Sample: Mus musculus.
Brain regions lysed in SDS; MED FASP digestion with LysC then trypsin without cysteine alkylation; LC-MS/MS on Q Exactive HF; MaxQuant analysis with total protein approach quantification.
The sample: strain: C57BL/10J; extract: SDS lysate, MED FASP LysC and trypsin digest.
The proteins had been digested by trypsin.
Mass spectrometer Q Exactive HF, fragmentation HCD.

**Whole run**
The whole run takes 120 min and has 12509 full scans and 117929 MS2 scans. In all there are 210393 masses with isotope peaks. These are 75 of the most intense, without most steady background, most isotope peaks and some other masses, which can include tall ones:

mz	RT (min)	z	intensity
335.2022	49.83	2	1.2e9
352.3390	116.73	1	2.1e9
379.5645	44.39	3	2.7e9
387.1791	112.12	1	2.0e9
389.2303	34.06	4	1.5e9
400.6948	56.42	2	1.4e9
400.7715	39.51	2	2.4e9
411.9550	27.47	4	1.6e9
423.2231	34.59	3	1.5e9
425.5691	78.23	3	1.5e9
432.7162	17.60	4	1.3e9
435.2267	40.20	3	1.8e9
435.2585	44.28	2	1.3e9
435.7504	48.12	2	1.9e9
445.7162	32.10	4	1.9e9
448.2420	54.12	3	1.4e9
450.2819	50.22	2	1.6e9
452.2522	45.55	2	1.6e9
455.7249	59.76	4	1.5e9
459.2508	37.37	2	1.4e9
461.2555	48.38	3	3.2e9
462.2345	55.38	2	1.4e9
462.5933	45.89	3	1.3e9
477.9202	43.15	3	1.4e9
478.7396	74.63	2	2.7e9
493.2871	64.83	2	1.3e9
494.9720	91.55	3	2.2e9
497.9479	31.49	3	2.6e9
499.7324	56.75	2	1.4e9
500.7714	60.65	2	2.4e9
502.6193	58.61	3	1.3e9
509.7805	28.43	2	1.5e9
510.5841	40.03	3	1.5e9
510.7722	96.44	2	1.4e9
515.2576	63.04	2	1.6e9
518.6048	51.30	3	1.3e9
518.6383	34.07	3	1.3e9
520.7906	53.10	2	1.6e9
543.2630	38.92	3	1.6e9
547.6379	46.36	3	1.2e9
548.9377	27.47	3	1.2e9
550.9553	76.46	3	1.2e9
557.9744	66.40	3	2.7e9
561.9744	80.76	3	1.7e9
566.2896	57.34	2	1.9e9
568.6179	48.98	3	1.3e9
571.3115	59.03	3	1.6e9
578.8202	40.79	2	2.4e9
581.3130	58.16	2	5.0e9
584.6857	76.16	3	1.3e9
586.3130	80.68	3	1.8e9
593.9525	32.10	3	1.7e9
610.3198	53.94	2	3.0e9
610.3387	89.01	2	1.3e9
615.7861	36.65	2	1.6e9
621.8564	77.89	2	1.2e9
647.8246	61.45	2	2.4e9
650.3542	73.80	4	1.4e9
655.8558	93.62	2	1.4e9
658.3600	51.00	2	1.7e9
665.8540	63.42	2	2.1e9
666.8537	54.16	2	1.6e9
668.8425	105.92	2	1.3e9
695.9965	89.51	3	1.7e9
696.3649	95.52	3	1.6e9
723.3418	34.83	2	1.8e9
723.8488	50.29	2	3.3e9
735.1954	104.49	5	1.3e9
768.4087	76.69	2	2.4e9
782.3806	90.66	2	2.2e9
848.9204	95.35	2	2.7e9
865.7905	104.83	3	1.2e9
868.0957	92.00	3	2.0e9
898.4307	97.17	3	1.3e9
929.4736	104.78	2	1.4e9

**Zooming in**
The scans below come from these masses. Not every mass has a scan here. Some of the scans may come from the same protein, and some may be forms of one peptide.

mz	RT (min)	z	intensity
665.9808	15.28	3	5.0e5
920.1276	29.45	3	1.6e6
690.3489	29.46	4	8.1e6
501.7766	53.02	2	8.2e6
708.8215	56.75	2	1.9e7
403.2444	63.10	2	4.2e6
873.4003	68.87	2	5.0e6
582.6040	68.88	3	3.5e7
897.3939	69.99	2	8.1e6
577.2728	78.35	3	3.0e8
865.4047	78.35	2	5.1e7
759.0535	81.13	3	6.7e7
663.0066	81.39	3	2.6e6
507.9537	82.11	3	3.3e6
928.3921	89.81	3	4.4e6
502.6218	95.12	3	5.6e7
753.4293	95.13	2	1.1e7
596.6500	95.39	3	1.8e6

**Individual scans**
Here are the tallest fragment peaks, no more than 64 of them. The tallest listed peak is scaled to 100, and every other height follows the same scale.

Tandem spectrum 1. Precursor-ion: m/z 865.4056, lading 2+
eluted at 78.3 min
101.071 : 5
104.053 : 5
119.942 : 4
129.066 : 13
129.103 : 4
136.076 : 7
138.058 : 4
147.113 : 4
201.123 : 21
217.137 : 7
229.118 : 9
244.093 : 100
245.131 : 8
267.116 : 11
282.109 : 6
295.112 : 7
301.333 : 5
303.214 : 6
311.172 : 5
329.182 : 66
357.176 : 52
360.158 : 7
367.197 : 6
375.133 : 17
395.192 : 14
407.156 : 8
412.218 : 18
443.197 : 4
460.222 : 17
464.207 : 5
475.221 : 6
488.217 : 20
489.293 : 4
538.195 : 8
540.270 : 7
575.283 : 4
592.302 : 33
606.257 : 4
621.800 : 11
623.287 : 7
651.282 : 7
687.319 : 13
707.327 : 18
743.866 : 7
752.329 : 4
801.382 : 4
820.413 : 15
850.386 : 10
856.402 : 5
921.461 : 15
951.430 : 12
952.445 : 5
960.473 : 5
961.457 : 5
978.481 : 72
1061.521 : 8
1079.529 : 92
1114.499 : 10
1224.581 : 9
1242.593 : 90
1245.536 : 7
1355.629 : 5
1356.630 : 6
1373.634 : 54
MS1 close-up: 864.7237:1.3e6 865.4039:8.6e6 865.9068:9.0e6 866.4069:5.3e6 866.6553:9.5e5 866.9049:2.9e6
Putative peptide: GADIMYTGTLDCWRK
Estimated probability: 99%
Marked peaks:
101.071 : 5 <a2>
104.053 : 5 <Imm-M>
119.942 : 4 <none>
129.066 : 13 <b2>
129.103 : 4 <y1-18>
136.076 : 7 <Imm-Y>
138.058 : 4 <none>
147.113 : 4 <y1>
201.123 : 21 <internal-DI-28>
217.137 : 7 <internal-IM-28>
229.118 : 9 <internal-DI>
244.093 : 100 <b3>
245.131 : 8 <internal-IM>
267.116 : 11 <internal-MY-28>
282.109 : 6 <none>
295.112 : 7 <internal-MY>
301.333 : 5 <none>
303.214 : 6 <y2>
311.172 : 5 <none>
329.182 : 66 <a4>
357.176 : 52 <b4>
360.158 : 7 <internal-DIM>
367.197 : 6 <none>
375.133 : 17 <none>
395.192 : 14 <none>
407.156 : 8 <none>
412.218 : 18 <none>
443.197 : 4 <none>
460.222 : 17 <a5>
464.207 : 5 <none>
475.221 : 6 <none>
488.217 : 20 <b5>
489.293 : 4 <y3>
538.195 : 8 <none>
540.270 : 7 <y9(2+)>
575.283 : 4 <none>
592.302 : 33 <y4>
606.257 : 4 <none>
621.800 : 11 <y10(2+)>
623.287 : 7 <a6>
651.282 : 7 <b6>
687.319 : 13 <y11(2+)>
707.327 : 18 <y5>
743.866 : 7 <y12(2+)>
752.329 : 4 <b7>
801.382 : 4 <y13(2+)>
820.413 : 15 <y6>
850.386 : 10 <none>
856.402 : 5 <precursor-18(2+)>
921.461 : 15 <y7>
951.430 : 12 <none>
952.445 : 5 <none>
960.473 : 5 <y8-18>
961.457 : 5 <y8-17>
978.481 : 72 <y8>
1061.521 : 8 <y9-18>
1079.529 : 92 <y9>
1114.499 : 10 <none>
1224.581 : 9 <y10-18>
1242.593 : 90 <y10>
1245.536 : 7 <none>
1355.629 : 5 <y11-18>
1356.630 : 6 <y11-18 M+1>
1373.634 : 54 <y11>

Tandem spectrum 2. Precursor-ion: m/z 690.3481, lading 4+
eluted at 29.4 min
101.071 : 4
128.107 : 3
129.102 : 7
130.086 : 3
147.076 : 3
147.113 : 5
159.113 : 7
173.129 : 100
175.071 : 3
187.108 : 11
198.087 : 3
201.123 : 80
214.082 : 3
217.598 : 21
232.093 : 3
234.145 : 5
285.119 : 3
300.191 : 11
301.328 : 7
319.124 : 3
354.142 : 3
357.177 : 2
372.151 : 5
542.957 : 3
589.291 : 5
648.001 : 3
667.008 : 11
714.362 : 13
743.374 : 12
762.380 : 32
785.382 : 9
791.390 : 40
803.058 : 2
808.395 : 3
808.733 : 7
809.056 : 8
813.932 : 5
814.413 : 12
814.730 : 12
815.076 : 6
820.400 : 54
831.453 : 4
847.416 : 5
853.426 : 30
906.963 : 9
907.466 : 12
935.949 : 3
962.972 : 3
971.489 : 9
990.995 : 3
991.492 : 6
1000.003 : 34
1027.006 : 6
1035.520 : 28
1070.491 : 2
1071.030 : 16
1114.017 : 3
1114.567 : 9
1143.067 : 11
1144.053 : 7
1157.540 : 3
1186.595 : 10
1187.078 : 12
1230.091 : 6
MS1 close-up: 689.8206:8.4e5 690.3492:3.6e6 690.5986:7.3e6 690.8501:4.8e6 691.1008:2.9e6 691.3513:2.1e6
Putative peptide: TVVSSGSAAGEGEVRPSTPQRQASNASK
Estimated probability: 90%
Marked peaks:
101.071 : 4 <Imm-Q>
128.107 : 3 <none>
129.102 : 7 <y1-18>
130.086 : 3 <y1-17>
147.076 : 3 <internal-SS-28>
147.113 : 5 <y1>
159.113 : 7 <internal-VS-28>
173.129 : 100 <a2>
175.071 : 3 <internal-SS>
187.108 : 11 <internal-VS>
198.087 : 3 <none>
201.123 : 80 <b2>
214.082 : 3 <internal-SSG-18>
217.598 : 21 <none>
232.093 : 3 <internal-SSG>
234.145 : 5 <y2>
285.119 : 3 <none>
300.191 : 11 <b3>
301.328 : 7 <none>
319.124 : 3 <internal-SSGS>
354.142 : 3 <none>
357.177 : 2 <none>
372.151 : 5 <none>
542.957 : 3 <y15(3+)>
589.291 : 5 <none>
648.001 : 3 <y18(3+)>
667.008 : 11 <y19(3+)>
714.362 : 13 <y21(3+)>
743.374 : 12 <y22(3+)>
762.380 : 32 <y23(3+)>
785.382 : 9 <none>
791.390 : 40 <y24(3+)>
803.058 : 2 <none>
808.395 : 3 <none>
808.733 : 7 <none>
809.056 : 8 <none>
813.932 : 5 <y15(2+)>
814.413 : 12 <none>
814.730 : 12 <none>
815.076 : 6 <none>
820.400 : 54 <y25(3+)>
831.453 : 4 <none>
847.416 : 5 <none>
853.426 : 30 <y26(3+)>
906.963 : 9 <y17(2+)>
907.466 : 12 <y17(2+) M+1>
935.949 : 3 <none>
962.972 : 3 <y18-17(2+)>
971.489 : 9 <y18(2+)>
990.995 : 3 <y19-18(2+)>
991.492 : 6 <y19-17(2+)>
1000.003 : 34 <y19(2+)>
1027.006 : 6 <y20-17(2+)>
1035.520 : 28 <y20(2+)>
1070.491 : 2 <none>
1071.030 : 16 <y21(2+)>
1114.017 : 3 <none>
1114.567 : 9 <y22(2+)>
1143.067 : 11 <y23(2+)>
1144.053 : 7 <none>
1157.540 : 3 <none>
1186.595 : 10 <none>
1187.078 : 12 <none>
1230.091 : 6 <y25(2+)>

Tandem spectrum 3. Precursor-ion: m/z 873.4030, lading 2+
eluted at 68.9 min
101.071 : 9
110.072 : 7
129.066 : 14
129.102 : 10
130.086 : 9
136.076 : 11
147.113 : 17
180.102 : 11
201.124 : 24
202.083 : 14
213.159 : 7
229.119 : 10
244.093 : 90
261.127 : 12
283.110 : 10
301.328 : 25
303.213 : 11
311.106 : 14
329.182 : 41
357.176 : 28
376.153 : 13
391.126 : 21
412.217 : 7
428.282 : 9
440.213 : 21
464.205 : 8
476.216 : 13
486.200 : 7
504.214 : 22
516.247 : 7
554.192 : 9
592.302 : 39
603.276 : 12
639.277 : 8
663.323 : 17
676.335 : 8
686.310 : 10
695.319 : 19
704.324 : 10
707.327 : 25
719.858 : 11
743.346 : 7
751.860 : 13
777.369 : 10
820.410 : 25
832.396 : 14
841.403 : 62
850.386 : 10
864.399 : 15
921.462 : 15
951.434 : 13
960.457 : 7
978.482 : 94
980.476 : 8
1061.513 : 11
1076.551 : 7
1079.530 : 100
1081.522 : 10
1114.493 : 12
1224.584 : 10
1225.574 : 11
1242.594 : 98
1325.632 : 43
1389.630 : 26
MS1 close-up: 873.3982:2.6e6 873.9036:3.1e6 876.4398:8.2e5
Relative to scan 1, the neutral mass is about 15.99 Da heavier. Shared peaks include that scan's y2, y4, y5, y6, y7, y8, y9 and y10. Moved by the same mass, divided by the ion's charge: that scan's b5 to 504.214, y11 to 1389.630, y11(2+) to 695.319, y12(2+) to 751.860.
Putative peptide: GADIM(ox)YTGTLDCWRK
Estimated probability: 99%
Marked peaks:
101.071 : 9 <a2>
110.072 : 7 <none>
129.066 : 14 <b2>
129.102 : 10 <y1-18>
130.086 : 9 <y1-17>
136.076 : 11 <Imm-Y>
147.113 : 17 <y1>
180.102 : 11 <none>
201.124 : 24 <internal-DI-28>
202.083 : 14 <none>
213.159 : 7 <none>
229.119 : 10 <internal-DI>
244.093 : 90 <b3>
261.127 : 12 <internal-IM(ox)>
283.110 : 10 <internal-M(ox)Y-28>
301.328 : 25 <none>
303.213 : 11 <y2>
311.106 : 14 <internal-M(ox)Y>
329.182 : 41 <a4>
357.176 : 28 <b4>
376.153 : 13 <internal-DIM(ox)>
391.126 : 21 <none>
412.217 : 7 <none>
428.282 : 9 <none>
440.213 : 21 <b5-64>
464.205 : 8 <none>
476.216 : 13 <a5>
486.200 : 7 <b5-18>
504.214 : 22 <b5>
516.247 : 7 <none>
554.192 : 9 <none>
592.302 : 39 <y4>
603.276 : 12 <b6-64>
639.277 : 8 <none>
663.323 : 17 <y11-64(2+)>
676.335 : 8 <none>
686.310 : 10 <y11-18(2+)>
695.319 : 19 <y11(2+)>
704.324 : 10 <b7-64>
707.327 : 25 <y5>
719.858 : 11 <y12-64(2+)>
743.346 : 7 <y12-17(2+)>
751.860 : 13 <y12(2+)>
777.369 : 10 <none>
820.410 : 25 <y6>
832.396 : 14 <none>
841.403 : 62 <precursor-64(2+)>
850.386 : 10 <none>
864.399 : 15 <precursor-18(2+)>
921.462 : 15 <y7>
951.434 : 13 <none>
960.457 : 7 <none>
978.482 : 94 <y8>
980.476 : 8 <none>
1061.513 : 11 <y9-18>
1076.551 : 7 <none>
1079.530 : 100 <y9>
1081.522 : 10 <none>
1114.493 : 12 <none>
1224.584 : 10 <y10-18>
1225.574 : 11 <y10-17>
1242.594 : 98 <y10>
1325.632 : 43 <y11-64>
1389.630 : 26 <y11>

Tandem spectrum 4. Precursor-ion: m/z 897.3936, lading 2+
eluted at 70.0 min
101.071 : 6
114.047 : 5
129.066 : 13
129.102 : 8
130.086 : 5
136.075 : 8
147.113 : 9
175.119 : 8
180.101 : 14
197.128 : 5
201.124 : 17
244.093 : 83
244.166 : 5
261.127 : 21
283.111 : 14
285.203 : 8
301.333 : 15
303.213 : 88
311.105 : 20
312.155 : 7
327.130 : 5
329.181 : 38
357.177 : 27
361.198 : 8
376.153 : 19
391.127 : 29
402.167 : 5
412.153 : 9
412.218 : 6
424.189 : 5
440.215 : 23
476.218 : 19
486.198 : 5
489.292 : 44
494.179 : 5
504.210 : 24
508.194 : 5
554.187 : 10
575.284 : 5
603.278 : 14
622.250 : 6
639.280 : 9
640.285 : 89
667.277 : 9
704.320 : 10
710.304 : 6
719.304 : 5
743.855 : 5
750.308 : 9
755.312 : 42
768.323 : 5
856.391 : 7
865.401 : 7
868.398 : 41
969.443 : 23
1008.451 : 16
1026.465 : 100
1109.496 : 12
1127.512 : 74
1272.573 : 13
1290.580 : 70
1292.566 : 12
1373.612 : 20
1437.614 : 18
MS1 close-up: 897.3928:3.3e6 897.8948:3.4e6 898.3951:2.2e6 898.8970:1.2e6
Relative to scan 3, the neutral mass is about 47.98 Da heavier. Recurring here: scan 3's b2, b3, b4, b5, y1 and y2. Moved by the same mass: that scan's y4 to 640.285, y5 to 755.312, y6 to 868.398, y7 to 969.443, y8 to 1026.465.
Putative peptide: GADIM(ox)YTGTLDC(triox)WRK
Estimated probability: 90%
Marked peaks:
101.071 : 6 <a2>
114.047 : 5 <none>
129.066 : 13 <b2>
129.102 : 8 <y1-18>
130.086 : 5 <y1-17>
136.075 : 8 <Imm-Y>
147.113 : 9 <y1>
175.119 : 8 <none>
180.101 : 14 <none>
197.128 : 5 <none>
201.124 : 17 <none>
244.093 : 83 <b3>
244.166 : 5 <none>
261.127 : 21 <internal-IM(ox)>
283.111 : 14 <internal-M(ox)Y-28>
285.203 : 8 <y2-18>
301.333 : 15 <none>
303.213 : 88 <y2>
311.105 : 20 <internal-M(ox)Y>
312.155 : 7 <none>
327.130 : 5 <none>
329.181 : 38 <a4>
357.177 : 27 <b4>
361.198 : 8 <none>
376.153 : 19 <internal-DIM(ox)>
391.127 : 29 <none>
402.167 : 5 <none>
412.153 : 9 <internal-M(ox)YT>
412.218 : 6 <none>
424.189 : 5 <internal-IM(ox)Y>
440.215 : 23 <b5-64>
476.218 : 19 <y7-18(2+)>
486.198 : 5 <b5-18>
489.292 : 44 <y3>
494.179 : 5 <internal-C(triox)WR>
504.210 : 24 <b5>
508.194 : 5 <none>
554.187 : 10 <none>
575.284 : 5 <none>
603.278 : 14 <b6-64>
622.250 : 6 <none>
639.280 : 9 <a6>
640.285 : 89 <y4>
667.277 : 9 <b6>
704.320 : 10 <b7-64>
710.304 : 6 <y11-18(2+)>
719.304 : 5 <y11(2+)>
743.855 : 5 <none>
750.308 : 9 <b7-18>
755.312 : 42 <y5>
768.323 : 5 <b7>
856.391 : 7 <none>
865.401 : 7 <precursor-64(2+)>
868.398 : 41 <y6>
969.443 : 23 <y7>
1008.451 : 16 <y8-18>
1026.465 : 100 <y8>
1109.496 : 12 <y9-18>
1127.512 : 74 <y9>
1272.573 : 13 <y10-18>
1290.580 : 70 <y10>
1292.566 : 12 <none>
1373.612 : 20 <y11-64>
1437.614 : 18 <y11>

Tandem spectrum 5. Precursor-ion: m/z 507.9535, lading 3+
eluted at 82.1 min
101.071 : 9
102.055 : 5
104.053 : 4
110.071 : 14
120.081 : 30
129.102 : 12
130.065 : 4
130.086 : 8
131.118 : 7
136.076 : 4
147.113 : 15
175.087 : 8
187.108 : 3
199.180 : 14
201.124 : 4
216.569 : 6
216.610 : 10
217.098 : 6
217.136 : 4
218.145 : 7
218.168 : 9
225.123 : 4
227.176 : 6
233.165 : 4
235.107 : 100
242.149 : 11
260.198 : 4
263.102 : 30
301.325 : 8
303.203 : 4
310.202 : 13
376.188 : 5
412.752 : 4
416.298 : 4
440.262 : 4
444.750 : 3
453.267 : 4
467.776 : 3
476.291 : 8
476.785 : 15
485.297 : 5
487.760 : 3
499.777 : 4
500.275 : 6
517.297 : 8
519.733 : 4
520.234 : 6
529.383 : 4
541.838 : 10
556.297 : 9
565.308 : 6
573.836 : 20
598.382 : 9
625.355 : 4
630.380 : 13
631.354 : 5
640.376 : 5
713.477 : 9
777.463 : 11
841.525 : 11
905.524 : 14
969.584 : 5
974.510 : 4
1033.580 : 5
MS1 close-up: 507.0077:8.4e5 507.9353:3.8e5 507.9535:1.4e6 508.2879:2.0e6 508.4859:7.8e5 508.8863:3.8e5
Putative peptide: DFLLQQTM(ox)LRIK
Estimated probability: 99%
Marked peaks:
101.071 : 9 <Imm-Q>
102.055 : 5 <none>
104.053 : 4 <Imm-M>
110.071 : 14 <none>
120.081 : 30 <Imm-F>
129.102 : 12 <y1-18>
130.065 : 4 <none>
130.086 : 8 <y1-17>
131.118 : 7 <none>
136.076 : 4 <none>
147.113 : 15 <y1>
175.087 : 8 <none>
187.108 : 3 <none>
199.180 : 14 <internal-LL-28>
201.124 : 4 <none>
216.569 : 6 <none>
216.610 : 10 <none>
217.098 : 6 <none>
217.136 : 4 <none>
218.145 : 7 <none>
218.168 : 9 <none>
225.123 : 4 <none>
227.176 : 6 <internal-LL>
233.165 : 4 <none>
235.107 : 100 <a2>
242.149 : 11 <internal-LQ>
260.198 : 4 <y2>
263.102 : 30 <b2>
301.325 : 8 <none>
303.203 : 4 <none>
310.202 : 13 <none>
376.188 : 5 <b3>
412.752 : 4 <none>
416.298 : 4 <y3>
440.262 : 4 <none>
444.750 : 3 <y7-17(2+)>
453.267 : 4 <y7(2+)>
467.776 : 3 <none>
476.291 : 8 <none>
476.785 : 15 <none>
485.297 : 5 <y8-64(2+)>
487.760 : 3 <none>
499.777 : 4 <none>
500.275 : 6 <none>
517.297 : 8 <y8(2+)>
519.733 : 4 <none>
520.234 : 6 <none>
529.383 : 4 <y4>
541.838 : 10 <y9-64(2+)>
556.297 : 9 <none>
565.308 : 6 <none>
573.836 : 20 <y9(2+)>
598.382 : 9 <y10-64(2+)>
625.355 : 4 <none>
630.380 : 13 <y10(2+)>
631.354 : 5 <none>
640.376 : 5 <none>
713.477 : 9 <none>
777.463 : 11 <y6>
841.525 : 11 <y7-64>
905.524 : 14 <y7>
969.584 : 5 <y8-64>
974.510 : 4 <none>
1033.580 : 5 <y8>

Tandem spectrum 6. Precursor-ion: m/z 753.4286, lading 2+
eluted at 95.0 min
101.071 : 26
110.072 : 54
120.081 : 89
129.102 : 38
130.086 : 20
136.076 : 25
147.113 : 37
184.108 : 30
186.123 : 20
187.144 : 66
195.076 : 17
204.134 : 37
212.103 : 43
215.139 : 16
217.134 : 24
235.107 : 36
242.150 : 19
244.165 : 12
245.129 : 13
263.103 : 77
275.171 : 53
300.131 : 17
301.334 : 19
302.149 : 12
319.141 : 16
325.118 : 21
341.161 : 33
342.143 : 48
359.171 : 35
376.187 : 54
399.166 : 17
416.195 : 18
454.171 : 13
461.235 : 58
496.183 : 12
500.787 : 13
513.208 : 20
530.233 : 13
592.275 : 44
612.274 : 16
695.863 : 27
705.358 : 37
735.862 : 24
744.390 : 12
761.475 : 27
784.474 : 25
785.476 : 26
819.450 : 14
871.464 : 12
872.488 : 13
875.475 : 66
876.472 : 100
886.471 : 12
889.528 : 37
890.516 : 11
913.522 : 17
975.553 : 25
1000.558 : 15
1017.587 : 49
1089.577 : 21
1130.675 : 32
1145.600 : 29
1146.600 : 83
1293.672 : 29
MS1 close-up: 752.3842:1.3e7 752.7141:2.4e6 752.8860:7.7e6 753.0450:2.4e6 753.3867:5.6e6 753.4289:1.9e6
Compared with scan 5, this peptide measures about 16.00 Da lighter. Recurring here: scan 5's b2, b3 and y1. Shifted by that mass: scan 5's y6 to 761.475, y7 to 889.528, y8 to 1017.587.
Putative peptide: DFLLQQTMLRIK
Estimated probability: 99%
Marked peaks:
101.071 : 26 <Imm-Q>
110.072 : 54 <none>
120.081 : 89 <Imm-F>
129.102 : 38 <y1-18>
130.086 : 20 <y1-17>
136.076 : 25 <none>
147.113 : 37 <y1>
184.108 : 30 <none>
186.123 : 20 <none>
187.144 : 66 <none>
195.076 : 17 <none>
204.134 : 37 <none>
212.103 : 43 <none>
215.139 : 16 <none>
217.134 : 24 <none>
235.107 : 36 <a2>
242.150 : 19 <none>
244.165 : 12 <none>
245.129 : 13 <none>
263.103 : 77 <b2>
275.171 : 53 <none>
300.131 : 17 <none>
301.334 : 19 <none>
302.149 : 12 <none>
319.141 : 16 <none>
325.118 : 21 <none>
341.161 : 33 <none>
342.143 : 48 <none>
359.171 : 35 <none>
376.187 : 54 <b3>
399.166 : 17 <none>
416.195 : 18 <none>
454.171 : 13 <none>
461.235 : 58 <none>
496.183 : 12 <none>
500.787 : 13 <y8-17(2+)>
513.208 : 20 <none>
530.233 : 13 <none>
592.275 : 44 <none>
612.274 : 16 <none>
695.863 : 27 <none>
705.358 : 37 <none>
735.862 : 24 <none>
744.390 : 12 <none>
761.475 : 27 <y6>
784.474 : 25 <none>
785.476 : 26 <none>
819.450 : 14 <none>
871.464 : 12 <none>
872.488 : 13 <none>
875.475 : 66 <none>
876.472 : 100 <none>
886.471 : 12 <none>
889.528 : 37 <y7>
890.516 : 11 <none>
913.522 : 17 <none>
975.553 : 25 <none>
1000.558 : 15 <y8-17>
1017.587 : 49 <y8>
1089.577 : 21 <none>
1130.675 : 32 <y9>
1145.600 : 29 <none>
1146.600 : 83 <none>
1293.672 : 29 <none>
Probably co-isolated: NPFGNVGLLMGEAGK/2 at m/z 752.38, with y2 204.134, b2 212.103, y3 275.171, b3 359.171, b4 416.195, y5 461.235, b5 530.233, y6 592.275, y7 705.358, y12 1145.600

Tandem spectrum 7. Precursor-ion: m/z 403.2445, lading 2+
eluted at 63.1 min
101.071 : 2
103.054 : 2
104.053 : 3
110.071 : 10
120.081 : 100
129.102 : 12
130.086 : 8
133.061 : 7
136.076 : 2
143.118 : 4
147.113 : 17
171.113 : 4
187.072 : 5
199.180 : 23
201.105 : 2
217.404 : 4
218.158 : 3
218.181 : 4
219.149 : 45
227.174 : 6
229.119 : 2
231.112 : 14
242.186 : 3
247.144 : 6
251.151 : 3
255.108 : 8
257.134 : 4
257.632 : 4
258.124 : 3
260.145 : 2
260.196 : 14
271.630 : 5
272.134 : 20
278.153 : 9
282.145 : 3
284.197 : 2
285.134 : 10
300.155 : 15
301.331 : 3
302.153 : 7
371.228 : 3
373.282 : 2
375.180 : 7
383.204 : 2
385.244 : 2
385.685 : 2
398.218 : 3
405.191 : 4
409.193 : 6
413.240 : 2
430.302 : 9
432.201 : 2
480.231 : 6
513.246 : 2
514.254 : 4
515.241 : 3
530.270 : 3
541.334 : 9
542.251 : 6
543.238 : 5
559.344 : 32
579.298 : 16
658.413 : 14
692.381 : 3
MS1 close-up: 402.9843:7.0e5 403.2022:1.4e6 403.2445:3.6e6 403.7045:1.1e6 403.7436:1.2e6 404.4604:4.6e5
Putative peptide: FVEGLLK
Estimated probability: 99%
Marked peaks:
101.071 : 2 <none>
103.054 : 2 <none>
104.053 : 3 <none>
110.071 : 10 <none>
120.081 : 100 <Imm-F>
129.102 : 12 <y1-18>
130.086 : 8 <y1-17>
133.061 : 7 <none>
136.076 : 2 <none>
143.118 : 4 <internal-GL-28>
147.113 : 17 <y1>
171.113 : 4 <internal-GL>
187.072 : 5 <internal-EG>
199.180 : 23 <internal-LL-28>
201.105 : 2 <none>
217.404 : 4 <none>
218.158 : 3 <none>
218.181 : 4 <none>
219.149 : 45 <a2>
227.174 : 6 <internal-LL>
229.119 : 2 <internal-VE>
231.112 : 14 <none>
242.186 : 3 <y2-18>
247.144 : 6 <b2>
251.151 : 3 <none>
255.108 : 8 <none>
257.134 : 4 <none>
257.632 : 4 <none>
258.124 : 3 <none>
260.145 : 2 <none>
260.196 : 14 <y2>
271.630 : 5 <none>
272.134 : 20 <none>
278.153 : 9 <none>
282.145 : 3 <internal-EGL-18>
284.197 : 2 <internal-GLL>
285.134 : 10 <none>
300.155 : 15 <internal-EGL>
301.331 : 3 <none>
302.153 : 7 <none>
371.228 : 3 <none>
373.282 : 2 <y3>
375.180 : 7 <none>
383.204 : 2 <none>
385.244 : 2 <none>
385.685 : 2 <none>
398.218 : 3 <none>
405.191 : 4 <none>
409.193 : 6 <none>
413.240 : 2 <internal-EGLL>
430.302 : 9 <y4>
432.201 : 2 <none>
480.231 : 6 <none>
513.246 : 2 <none>
514.254 : 4 <none>
515.241 : 3 <none>
530.270 : 3 <none>
541.334 : 9 <y5-18>
542.251 : 6 <none>
543.238 : 5 <none>
559.344 : 32 <y5>
579.298 : 16 <none>
658.413 : 14 <y6>
692.381 : 3 <none>

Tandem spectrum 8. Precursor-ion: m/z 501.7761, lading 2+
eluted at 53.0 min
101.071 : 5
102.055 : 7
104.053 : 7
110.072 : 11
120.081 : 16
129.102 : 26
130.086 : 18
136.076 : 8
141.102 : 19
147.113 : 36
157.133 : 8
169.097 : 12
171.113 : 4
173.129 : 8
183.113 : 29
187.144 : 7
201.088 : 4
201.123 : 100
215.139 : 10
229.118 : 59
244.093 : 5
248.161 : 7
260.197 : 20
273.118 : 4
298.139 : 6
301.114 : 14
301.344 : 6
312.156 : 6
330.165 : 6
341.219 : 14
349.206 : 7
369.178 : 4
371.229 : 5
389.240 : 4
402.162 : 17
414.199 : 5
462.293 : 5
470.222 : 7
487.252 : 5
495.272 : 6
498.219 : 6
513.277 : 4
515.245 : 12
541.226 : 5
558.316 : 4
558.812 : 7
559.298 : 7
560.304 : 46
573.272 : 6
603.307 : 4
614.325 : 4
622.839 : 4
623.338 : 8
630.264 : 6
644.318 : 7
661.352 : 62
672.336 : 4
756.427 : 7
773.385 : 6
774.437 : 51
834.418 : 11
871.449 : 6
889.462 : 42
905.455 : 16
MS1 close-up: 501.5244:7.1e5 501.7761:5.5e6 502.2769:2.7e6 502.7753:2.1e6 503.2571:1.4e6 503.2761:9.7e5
Putative peptide: LDLTGNEIK
Estimated probability: 99%
Marked peaks:
101.071 : 5 <none>
102.055 : 7 <Imm-E>
104.053 : 7 <none>
110.072 : 11 <none>
120.081 : 16 <none>
129.102 : 26 <y1-18>
130.086 : 18 <y1-17>
136.076 : 8 <none>
141.102 : 19 <none>
147.113 : 36 <y1>
157.133 : 8 <none>
169.097 : 12 <none>
171.113 : 4 <none>
173.129 : 8 <none>
183.113 : 29 <none>
187.144 : 7 <internal-LT-28>
201.088 : 4 <none>
201.123 : 100 <a2>
215.139 : 10 <internal-LT>
229.118 : 59 <b2>
244.093 : 5 <internal-NE>
248.161 : 7 <none>
260.197 : 20 <y2>
273.118 : 4 <internal-TGN>
298.139 : 6 <none>
301.114 : 14 <internal-GNE>
301.344 : 6 <none>
312.156 : 6 <internal-DLT-18>
330.165 : 6 <internal-DLT>
341.219 : 14 <none>
349.206 : 7 <none>
369.178 : 4 <none>
371.229 : 5 <y3-18>
389.240 : 4 <y3>
402.162 : 17 <internal-TGNE>
414.199 : 5 <internal-GNEI>
462.293 : 5 <none>
470.222 : 7 <none>
487.252 : 5 <none>
495.272 : 6 <none>
498.219 : 6 <none>
513.277 : 4 <none>
515.245 : 12 <none>
541.226 : 5 <none>
558.316 : 4 <none>
558.812 : 7 <none>
559.298 : 7 <none>
560.304 : 46 <y5>
573.272 : 6 <none>
603.307 : 4 <none>
614.325 : 4 <none>
622.839 : 4 <none>
623.338 : 8 <none>
630.264 : 6 <none>
644.318 : 7 <none>
661.352 : 62 <y6>
672.336 : 4 <none>
756.427 : 7 <y7-18>
773.385 : 6 <none>
774.437 : 51 <y7>
834.418 : 11 <none>
871.449 : 6 <y8-18>
889.462 : 42 <y8>
905.455 : 16 <none>

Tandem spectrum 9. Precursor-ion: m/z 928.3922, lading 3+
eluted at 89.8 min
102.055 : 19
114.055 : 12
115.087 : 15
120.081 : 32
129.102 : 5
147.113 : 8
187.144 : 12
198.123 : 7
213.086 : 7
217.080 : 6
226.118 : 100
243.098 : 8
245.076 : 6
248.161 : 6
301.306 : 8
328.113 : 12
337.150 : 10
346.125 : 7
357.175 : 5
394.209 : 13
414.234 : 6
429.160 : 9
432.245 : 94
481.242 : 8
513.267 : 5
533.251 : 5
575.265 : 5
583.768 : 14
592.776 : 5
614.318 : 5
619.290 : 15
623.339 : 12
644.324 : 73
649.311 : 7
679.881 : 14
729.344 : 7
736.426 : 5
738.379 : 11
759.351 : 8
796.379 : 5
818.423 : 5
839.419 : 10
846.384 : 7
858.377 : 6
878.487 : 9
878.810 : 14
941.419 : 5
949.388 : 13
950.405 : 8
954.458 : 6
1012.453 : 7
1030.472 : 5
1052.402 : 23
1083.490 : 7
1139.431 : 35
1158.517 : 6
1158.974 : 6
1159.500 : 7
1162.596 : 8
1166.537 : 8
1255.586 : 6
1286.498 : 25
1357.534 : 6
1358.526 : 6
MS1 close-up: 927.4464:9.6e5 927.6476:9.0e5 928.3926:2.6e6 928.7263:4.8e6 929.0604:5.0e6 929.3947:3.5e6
Putative peptide: (ac)-AEPQPASSGLTDETAFSCCSDPDPSTK
Estimated probability: 99%
Marked peaks:
102.055 : 19 <Imm-E>
114.055 : 12 <b1>
115.087 : 15 <none>
120.081 : 32 <Imm-F>
129.102 : 5 <y1-18>
147.113 : 8 <y1>
187.144 : 12 <none>
198.123 : 7 <internal-PQ-28>
213.086 : 7 <internal-DP>
217.080 : 6 <internal-TD>
226.118 : 100 <internal-PQ>
243.098 : 8 <b2>
245.076 : 6 <internal-DE>
248.161 : 6 <y2>
301.306 : 8 <none>
328.113 : 12 <internal-DPD>
337.150 : 10 <none>
346.125 : 7 <internal-TDE>
357.175 : 5 <none>
394.209 : 13 <internal-PQPA>
414.234 : 6 <y4-18>
429.160 : 9 <none>
432.245 : 94 <y4>
481.242 : 8 <internal-PQPAS>
513.267 : 5 <internal-PASSGL>
533.251 : 5 <none>
575.265 : 5 <none>
583.768 : 14 <none>
592.776 : 5 <none>
614.318 : 5 <none>
619.290 : 15 <none>
623.339 : 12 <none>
644.324 : 73 <y6>
649.311 : 7 <none>
679.881 : 14 <none>
729.344 : 7 <none>
736.426 : 5 <none>
738.379 : 11 <none>
759.351 : 8 <y7>
796.379 : 5 <none>
818.423 : 5 <none>
839.419 : 10 <none>
846.384 : 7 <y8>
858.377 : 6 <none>
878.487 : 9 <none>
878.810 : 14 <none>
941.419 : 5 <none>
949.388 : 13 <y9>
950.405 : 8 <none>
954.458 : 6 <none>
1012.453 : 7 <none>
1030.472 : 5 <none>
1052.402 : 23 <y10>
1083.490 : 7 <none>
1139.431 : 35 <y11>
1158.517 : 6 <none>
1158.974 : 6 <none>
1159.500 : 7 <none>
1162.596 : 8 <none>
1166.537 : 8 <none>
1255.586 : 6 <none>
1286.498 : 25 <y12>
1357.534 : 6 <y13>
1358.526 : 6 <y13 M+1>

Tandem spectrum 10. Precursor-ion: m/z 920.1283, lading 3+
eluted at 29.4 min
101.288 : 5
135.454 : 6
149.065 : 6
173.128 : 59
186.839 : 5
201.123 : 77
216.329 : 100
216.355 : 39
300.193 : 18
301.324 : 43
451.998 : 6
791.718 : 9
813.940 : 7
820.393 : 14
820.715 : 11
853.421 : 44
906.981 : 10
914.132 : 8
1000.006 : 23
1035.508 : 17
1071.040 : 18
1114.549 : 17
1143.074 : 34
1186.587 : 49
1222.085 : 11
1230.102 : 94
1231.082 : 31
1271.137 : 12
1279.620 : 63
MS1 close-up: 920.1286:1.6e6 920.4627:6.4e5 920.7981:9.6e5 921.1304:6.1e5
The same neutral mass as scan 2, at another charge and at about the same time. Recurring here: scan 2's y17(2+), y19(2+), y20(2+), y21(2+), y22(2+), y23(2+), y25(2+) and y26(3+).
Putative peptide: TVVSSGSAAGEGEVRPSTPQRQASNASK
Estimated probability: 90%
Marked peaks:
101.288 : 5 <none>
135.454 : 6 <none>
149.065 : 6 <none>
173.128 : 59 <a2>
186.839 : 5 <none>
201.123 : 77 <b2>
216.329 : 100 <none>
216.355 : 39 <none>
300.193 : 18 <b3>
301.324 : 43 <none>
451.998 : 6 <none>
791.718 : 9 <none>
813.940 : 7 <y15(2+)>
820.393 : 14 <none>
820.715 : 11 <none>
853.421 : 44 <y26(3+)>
906.981 : 10 <y17(2+)>
914.132 : 8 <precursor-18(3+)>
1000.006 : 23 <y19(2+)>
1035.508 : 17 <y20(2+)>
1071.040 : 18 <y21(2+)>
1114.549 : 17 <y22(2+)>
1143.074 : 34 <y23(2+)>
1186.587 : 49 <y24(2+)>
1222.085 : 11 <none>
1230.102 : 94 <y25(2+)>
1231.082 : 31 <none>
1271.137 : 12 <y26-17(2+)>
1279.620 : 63 <y26(2+)>

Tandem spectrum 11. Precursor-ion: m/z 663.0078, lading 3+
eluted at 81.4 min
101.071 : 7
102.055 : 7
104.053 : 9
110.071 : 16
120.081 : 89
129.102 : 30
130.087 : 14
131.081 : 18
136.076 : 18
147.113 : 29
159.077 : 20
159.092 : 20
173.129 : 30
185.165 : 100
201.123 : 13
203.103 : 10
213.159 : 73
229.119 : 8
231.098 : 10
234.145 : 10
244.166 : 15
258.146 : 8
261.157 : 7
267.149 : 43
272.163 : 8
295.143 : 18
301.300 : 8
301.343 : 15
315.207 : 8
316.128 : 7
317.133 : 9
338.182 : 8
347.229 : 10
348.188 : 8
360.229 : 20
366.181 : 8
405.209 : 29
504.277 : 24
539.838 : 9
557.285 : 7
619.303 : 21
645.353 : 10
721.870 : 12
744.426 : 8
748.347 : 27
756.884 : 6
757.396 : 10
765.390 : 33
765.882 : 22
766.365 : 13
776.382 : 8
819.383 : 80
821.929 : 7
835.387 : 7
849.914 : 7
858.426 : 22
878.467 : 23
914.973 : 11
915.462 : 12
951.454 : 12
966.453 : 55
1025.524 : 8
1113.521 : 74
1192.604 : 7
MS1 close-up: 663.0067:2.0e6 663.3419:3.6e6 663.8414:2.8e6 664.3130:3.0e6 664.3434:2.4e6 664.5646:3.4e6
Putative peptide: SALWSHLLQFQDREEK
Estimated probability: 99%
Marked peaks:
101.071 : 7 <Imm-Q>
102.055 : 7 <Imm-E>
104.053 : 9 <none>
110.071 : 16 <Imm-H>
120.081 : 89 <Imm-F>
129.102 : 30 <y1-18>
130.087 : 14 <y1-17>
131.081 : 18 <a2>
136.076 : 18 <none>
147.113 : 29 <y1>
159.077 : 20 <b2>
159.092 : 20 <Imm-W>
173.129 : 30 <none>
185.165 : 100 <none>
201.123 : 13 <none>
203.103 : 10 <y3(2+)>
213.159 : 73 <none>
229.119 : 8 <none>
231.098 : 10 <none>
234.145 : 10 <none>
244.166 : 15 <a3>
258.146 : 8 <y2-18>
261.157 : 7 <none>
267.149 : 43 <none>
272.163 : 8 <b3>
295.143 : 18 <none>
301.300 : 8 <none>
301.343 : 15 <none>
315.207 : 8 <none>
316.128 : 7 <none>
317.133 : 9 <none>
338.182 : 8 <internal-SHL>
347.229 : 10 <none>
348.188 : 8 <none>
360.229 : 20 <none>
366.181 : 8 <none>
405.209 : 29 <none>
504.277 : 24 <none>
539.838 : 9 <none>
557.285 : 7 <none>
619.303 : 21 <none>
645.353 : 10 <none>
721.870 : 12 <y11(2+)>
744.426 : 8 <none>
748.347 : 27 <none>
756.884 : 6 <y12-17(2+)>
757.396 : 10 <none>
765.390 : 33 <y12(2+)>
765.882 : 22 <none>
766.365 : 13 <none>
776.382 : 8 <none>
819.383 : 80 <none>
821.929 : 7 <none>
835.387 : 7 <none>
849.914 : 7 <y13-17(2+)>
858.426 : 22 <y13(2+)>
878.467 : 23 <none>
914.973 : 11 <y14(2+)>
915.462 : 12 <none>
951.454 : 12 <y7>
966.453 : 55 <none>
1025.524 : 8 <none>
1113.521 : 74 <none>
1192.604 : 7 <y9>

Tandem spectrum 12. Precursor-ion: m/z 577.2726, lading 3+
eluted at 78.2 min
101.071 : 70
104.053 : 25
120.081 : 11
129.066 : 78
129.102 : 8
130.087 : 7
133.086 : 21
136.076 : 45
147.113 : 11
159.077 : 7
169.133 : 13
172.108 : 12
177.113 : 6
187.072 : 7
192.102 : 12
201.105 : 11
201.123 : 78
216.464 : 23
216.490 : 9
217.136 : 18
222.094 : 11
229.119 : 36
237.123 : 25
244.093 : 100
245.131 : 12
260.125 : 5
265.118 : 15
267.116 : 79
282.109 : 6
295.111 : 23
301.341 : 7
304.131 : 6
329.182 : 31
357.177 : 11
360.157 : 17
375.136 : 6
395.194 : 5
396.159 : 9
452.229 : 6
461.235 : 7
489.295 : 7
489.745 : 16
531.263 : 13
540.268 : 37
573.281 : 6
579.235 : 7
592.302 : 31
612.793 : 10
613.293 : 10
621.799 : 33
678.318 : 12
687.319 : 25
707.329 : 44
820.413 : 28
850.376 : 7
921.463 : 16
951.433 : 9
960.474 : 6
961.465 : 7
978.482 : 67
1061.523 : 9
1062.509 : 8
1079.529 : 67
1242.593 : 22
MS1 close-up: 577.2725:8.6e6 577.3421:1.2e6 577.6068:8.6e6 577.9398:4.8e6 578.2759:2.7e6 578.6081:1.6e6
Same neutral mass as scan 1, in a different charge state and at about the same time. Shared peaks include that scan's y6, y7, y8, y9, y9(2+), y10, y10(2+) and y11(2+).
Putative peptide: GADIMYTGTLDCWRK
Estimated probability: 99%
Marked peaks:
101.071 : 70 <a2>
104.053 : 25 <Imm-M>
120.081 : 11 <none>
129.066 : 78 <b2>
129.102 : 8 <y1-18>
130.087 : 7 <y1-17>
133.086 : 21 <none>
136.076 : 45 <Imm-Y>
147.113 : 11 <y1>
159.077 : 7 <internal-TG>
169.133 : 13 <none>
172.108 : 12 <none>
177.113 : 6 <none>
187.072 : 7 <internal-AD>
192.102 : 12 <none>
201.105 : 11 <none>
201.123 : 78 <internal-DI-28>
216.464 : 23 <none>
216.490 : 9 <none>
217.136 : 18 <internal-IM-28>
222.094 : 11 <none>
229.119 : 36 <internal-DI>
237.123 : 25 <internal-YT-28>
244.093 : 100 <b3>
245.131 : 12 <internal-IM>
260.125 : 5 <internal-TGT>
265.118 : 15 <internal-YT>
267.116 : 79 <internal-MY-28>
282.109 : 6 <none>
295.111 : 23 <internal-MY>
301.341 : 7 <none>
304.131 : 6 <none>
329.182 : 31 <a4>
357.177 : 11 <b4>
360.157 : 17 <internal-DIM>
375.136 : 6 <none>
395.194 : 5 <none>
396.159 : 9 <internal-MYT>
452.229 : 6 <y7-18(2+)>
461.235 : 7 <y7(2+)>
489.295 : 7 <y3>
489.745 : 16 <y8(2+)>
531.263 : 13 <y9-18(2+)>
540.268 : 37 <y9(2+)>
573.281 : 6 <none>
579.235 : 7 <none>
592.302 : 31 <y4>
612.793 : 10 <y10-18(2+)>
613.293 : 10 <y10-18(2+) M+1>
621.799 : 33 <y10(2+)>
678.318 : 12 <y11-18(2+)>
687.319 : 25 <y11(2+)>
707.329 : 44 <y5>
820.413 : 28 <y6>
850.376 : 7 <none>
921.463 : 16 <y7>
951.433 : 9 <none>
960.474 : 6 <y8-18>
961.465 : 7 <none>
978.482 : 67 <y8>
1061.523 : 9 <y9-18>
1062.509 : 8 <y9-17>
1079.529 : 67 <y9>
1242.593 : 22 <y10>

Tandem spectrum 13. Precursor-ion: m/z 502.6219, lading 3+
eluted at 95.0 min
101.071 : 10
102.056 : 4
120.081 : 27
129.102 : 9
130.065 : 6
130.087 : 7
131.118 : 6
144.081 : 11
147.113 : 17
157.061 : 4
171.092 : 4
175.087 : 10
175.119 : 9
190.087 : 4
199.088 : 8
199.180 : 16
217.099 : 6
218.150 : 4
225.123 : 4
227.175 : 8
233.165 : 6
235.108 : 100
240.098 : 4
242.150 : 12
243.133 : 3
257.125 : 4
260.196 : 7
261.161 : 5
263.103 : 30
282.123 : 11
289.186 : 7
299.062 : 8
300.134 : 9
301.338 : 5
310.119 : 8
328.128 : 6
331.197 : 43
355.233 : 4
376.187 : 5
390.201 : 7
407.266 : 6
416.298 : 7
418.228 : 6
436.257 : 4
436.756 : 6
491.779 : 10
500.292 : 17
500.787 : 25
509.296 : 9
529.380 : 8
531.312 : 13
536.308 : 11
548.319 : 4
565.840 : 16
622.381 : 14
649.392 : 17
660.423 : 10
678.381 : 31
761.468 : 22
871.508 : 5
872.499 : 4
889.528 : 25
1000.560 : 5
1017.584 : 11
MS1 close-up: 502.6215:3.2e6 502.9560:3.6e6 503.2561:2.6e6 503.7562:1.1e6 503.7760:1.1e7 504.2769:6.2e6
The same neutral mass as scan 6, at another charge and at about the same time. Recurring here: that scan's b2, b3, y1, y6, y7 and y8.
Putative peptide: DFLLQQTMLRIK
Estimated probability: 99%
Marked peaks:
101.071 : 10 <Imm-Q>
102.056 : 4 <none>
120.081 : 27 <Imm-F>
129.102 : 9 <y1-18>
130.065 : 6 <none>
130.087 : 7 <y1-17>
131.118 : 6 <none>
144.081 : 11 <none>
147.113 : 17 <y1>
157.061 : 4 <none>
171.092 : 4 <none>
175.087 : 10 <none>
175.119 : 9 <none>
190.087 : 4 <none>
199.088 : 8 <none>
199.180 : 16 <internal-LL-28>
217.099 : 6 <none>
218.150 : 4 <none>
225.123 : 4 <none>
227.175 : 8 <internal-LL>
233.165 : 6 <internal-FL-28>
235.108 : 100 <a2>
240.098 : 4 <none>
242.150 : 12 <internal-LQ>
243.133 : 3 <none>
257.125 : 4 <internal-QQ>
260.196 : 7 <y2>
261.161 : 5 <internal-FL>
263.103 : 30 <b2>
282.123 : 11 <none>
289.186 : 7 <none>
299.062 : 8 <none>
300.134 : 9 <none>
301.338 : 5 <none>
310.119 : 8 <none>
328.128 : 6 <none>
331.197 : 43 <none>
355.233 : 4 <internal-LLQ>
376.187 : 5 <b3>
390.201 : 7 <none>
407.266 : 6 <none>
416.298 : 7 <y3>
418.228 : 6 <none>
436.257 : 4 <none>
436.756 : 6 <y7-17(2+)>
491.779 : 10 <none>
500.292 : 17 <y8-18(2+)>
500.787 : 25 <y8-17(2+)>
509.296 : 9 <y8(2+)>
529.380 : 8 <y4>
531.312 : 13 <none>
536.308 : 11 <none>
548.319 : 4 <none>
565.840 : 16 <y9(2+)>
622.381 : 14 <y10(2+)>
649.392 : 17 <none>
660.423 : 10 <y5>
678.381 : 31 <none>
761.468 : 22 <y6>
871.508 : 5 <none>
872.499 : 4 <y7-17>
889.528 : 25 <y7>
1000.560 : 5 <y8-17>
1017.584 : 11 <y8>

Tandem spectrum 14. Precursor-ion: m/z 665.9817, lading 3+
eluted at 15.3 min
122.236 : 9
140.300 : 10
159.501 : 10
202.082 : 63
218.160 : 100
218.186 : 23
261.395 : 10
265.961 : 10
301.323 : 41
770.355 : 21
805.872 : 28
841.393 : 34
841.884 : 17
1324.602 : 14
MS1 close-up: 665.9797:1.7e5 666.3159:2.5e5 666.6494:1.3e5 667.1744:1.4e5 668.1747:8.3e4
Putative peptide: SNIAATNSGSNSN(deam)GATRTSGK
Estimated probability: 65%
Alternatives: SNIAATNSGSN(deam)SNGATRTSGK - 15%
Localization is not certain.
Marked peaks under the best match:
122.236 : 9 <none>
140.300 : 10 <none>
159.501 : 10 <none>
202.082 : 63 <b2>
218.160 : 100 <none>
218.186 : 23 <none>
261.395 : 10 <none>
265.961 : 10 <none>
301.323 : 41 <none>
770.355 : 21 <y16(2+)>
805.872 : 28 <y17(2+)>
841.393 : 34 <y18(2+)>
841.884 : 17 <none>
1324.602 : 14 <y14>

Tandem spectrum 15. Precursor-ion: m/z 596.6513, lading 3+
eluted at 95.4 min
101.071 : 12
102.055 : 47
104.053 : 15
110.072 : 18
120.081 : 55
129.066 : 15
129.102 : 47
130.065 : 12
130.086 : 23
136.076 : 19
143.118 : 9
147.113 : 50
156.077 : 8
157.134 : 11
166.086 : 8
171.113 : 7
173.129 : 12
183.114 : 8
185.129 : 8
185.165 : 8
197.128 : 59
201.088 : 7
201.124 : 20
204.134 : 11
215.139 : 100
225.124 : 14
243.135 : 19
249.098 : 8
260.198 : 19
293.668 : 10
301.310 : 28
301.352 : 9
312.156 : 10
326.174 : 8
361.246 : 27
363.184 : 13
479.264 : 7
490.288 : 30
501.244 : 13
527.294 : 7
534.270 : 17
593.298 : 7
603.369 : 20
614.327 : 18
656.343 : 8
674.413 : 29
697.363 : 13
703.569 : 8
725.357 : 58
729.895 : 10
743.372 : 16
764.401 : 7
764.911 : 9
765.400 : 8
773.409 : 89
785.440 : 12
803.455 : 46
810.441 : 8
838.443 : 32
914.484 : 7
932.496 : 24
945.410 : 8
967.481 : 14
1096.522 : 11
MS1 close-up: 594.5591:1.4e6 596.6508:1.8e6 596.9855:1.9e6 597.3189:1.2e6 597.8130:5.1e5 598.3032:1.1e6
Putative peptide: EISERQLEEALETLK
Estimated probability: 99%
Marked peaks:
101.071 : 12 <Imm-Q>
102.055 : 47 <a1>
104.053 : 15 <none>
110.072 : 18 <none>
120.081 : 55 <none>
129.066 : 15 <none>
129.102 : 47 <y1-18>
130.065 : 12 <none>
130.086 : 23 <y1-17>
136.076 : 19 <none>
143.118 : 9 <none>
147.113 : 50 <y1>
156.077 : 8 <none>
157.134 : 11 <internal-AL-28>
166.086 : 8 <none>
171.113 : 7 <none>
173.129 : 12 <internal-IS-28>
183.114 : 8 <internal-IS-18>
185.129 : 8 <internal-AL>
185.165 : 8 <none>
197.128 : 59 <none>
201.088 : 7 <internal-EA>
201.124 : 20 <internal-IS>
204.134 : 11 <none>
215.139 : 100 <a2>
225.124 : 14 <b2-18>
243.135 : 19 <b2>
249.098 : 8 <none>
260.198 : 19 <y2>
293.668 : 10 <none>
301.310 : 28 <none>
301.352 : 9 <none>
312.156 : 10 <b3-18>
326.174 : 8 <none>
361.246 : 27 <y3>
363.184 : 13 <b6-18(2+)>
479.264 : 7 <none>
490.288 : 30 <y4>
501.244 : 13 <internal-SERQ>
527.294 : 7 <internal-ERQL>
534.270 : 17 <none>
593.298 : 7 <b10(2+)>
603.369 : 20 <y5>
614.327 : 18 <none>
656.343 : 8 <none>
674.413 : 29 <y6>
697.363 : 13 <none>
703.569 : 8 <none>
725.357 : 58 <b6-18>
729.895 : 10 <y12(2+)>
743.372 : 16 <b6>
764.401 : 7 <y13-18(2+)>
764.911 : 9 <none>
765.400 : 8 <none>
773.409 : 89 <y13(2+)>
785.440 : 12 <y7-18>
803.455 : 46 <y7>
810.441 : 8 <none>
838.443 : 32 <b7-18>
914.484 : 7 <y8-18>
932.496 : 24 <y8>
945.410 : 8 <none>
967.481 : 14 <b8-18>
1096.522 : 11 <b9-18>

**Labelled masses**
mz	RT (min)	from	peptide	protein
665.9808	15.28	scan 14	SNIAATNSGSNSN(deam)GATRTSGK (uncertain)	Xkr4, if the peptide is right
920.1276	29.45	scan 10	TVVSSGSAAGEGEVRPSTPQRQASNASK	Xkr4
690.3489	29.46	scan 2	TVVSSGSAAGEGEVRPSTPQRQASNASK	Xkr4
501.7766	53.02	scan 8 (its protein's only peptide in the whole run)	LDLTGNEIK	Lrrtm2 (rests on one peptide)
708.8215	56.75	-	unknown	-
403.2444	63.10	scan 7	FVEGLLK	Dennd5b (or a close relative)
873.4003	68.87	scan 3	GADIM(ox)YTGTLDCWRK	Slc25a4
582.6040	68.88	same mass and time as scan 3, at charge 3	GADIM(ox)YTGTLDCWRK	Slc25a4
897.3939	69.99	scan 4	GADIM(ox)YTGTLDC(triox)WRK	Slc25a4
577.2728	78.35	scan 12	GADIMYTGTLDCWRK	Slc25a4
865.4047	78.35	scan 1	GADIMYTGTLDCWRK	Slc25a4
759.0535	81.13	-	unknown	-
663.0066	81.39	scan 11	SALWSHLLQFQDREEK	Dennd5b
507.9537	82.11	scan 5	DFLLQQTM(ox)LRIK	Glo1
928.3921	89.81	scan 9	(ac)-AEPQPASSGLTDETAFSCCSDPDPSTK	Glo1
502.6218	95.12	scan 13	DFLLQQTMLRIK	Glo1
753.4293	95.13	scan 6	DFLLQQTMLRIK	Glo1
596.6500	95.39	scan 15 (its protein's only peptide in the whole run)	EISERQLEEALETLK	Bicd2 (rests on one peptide)

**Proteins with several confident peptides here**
- Scans 5, 6, 9 and 13: 2 peptides of Lactoylglutathione lyase (Glo1, Q9CPU0). These scans cover residues 2-40 of its 184 residues.
- Scans 7 and 11: 2 peptides of DENN domain-containing protein 5B (Dennd5b, A2RSQ0). These scans cover residues 735-741 and 800-815 of its 1274 residues. 1 of the peptides could also come from a close relative.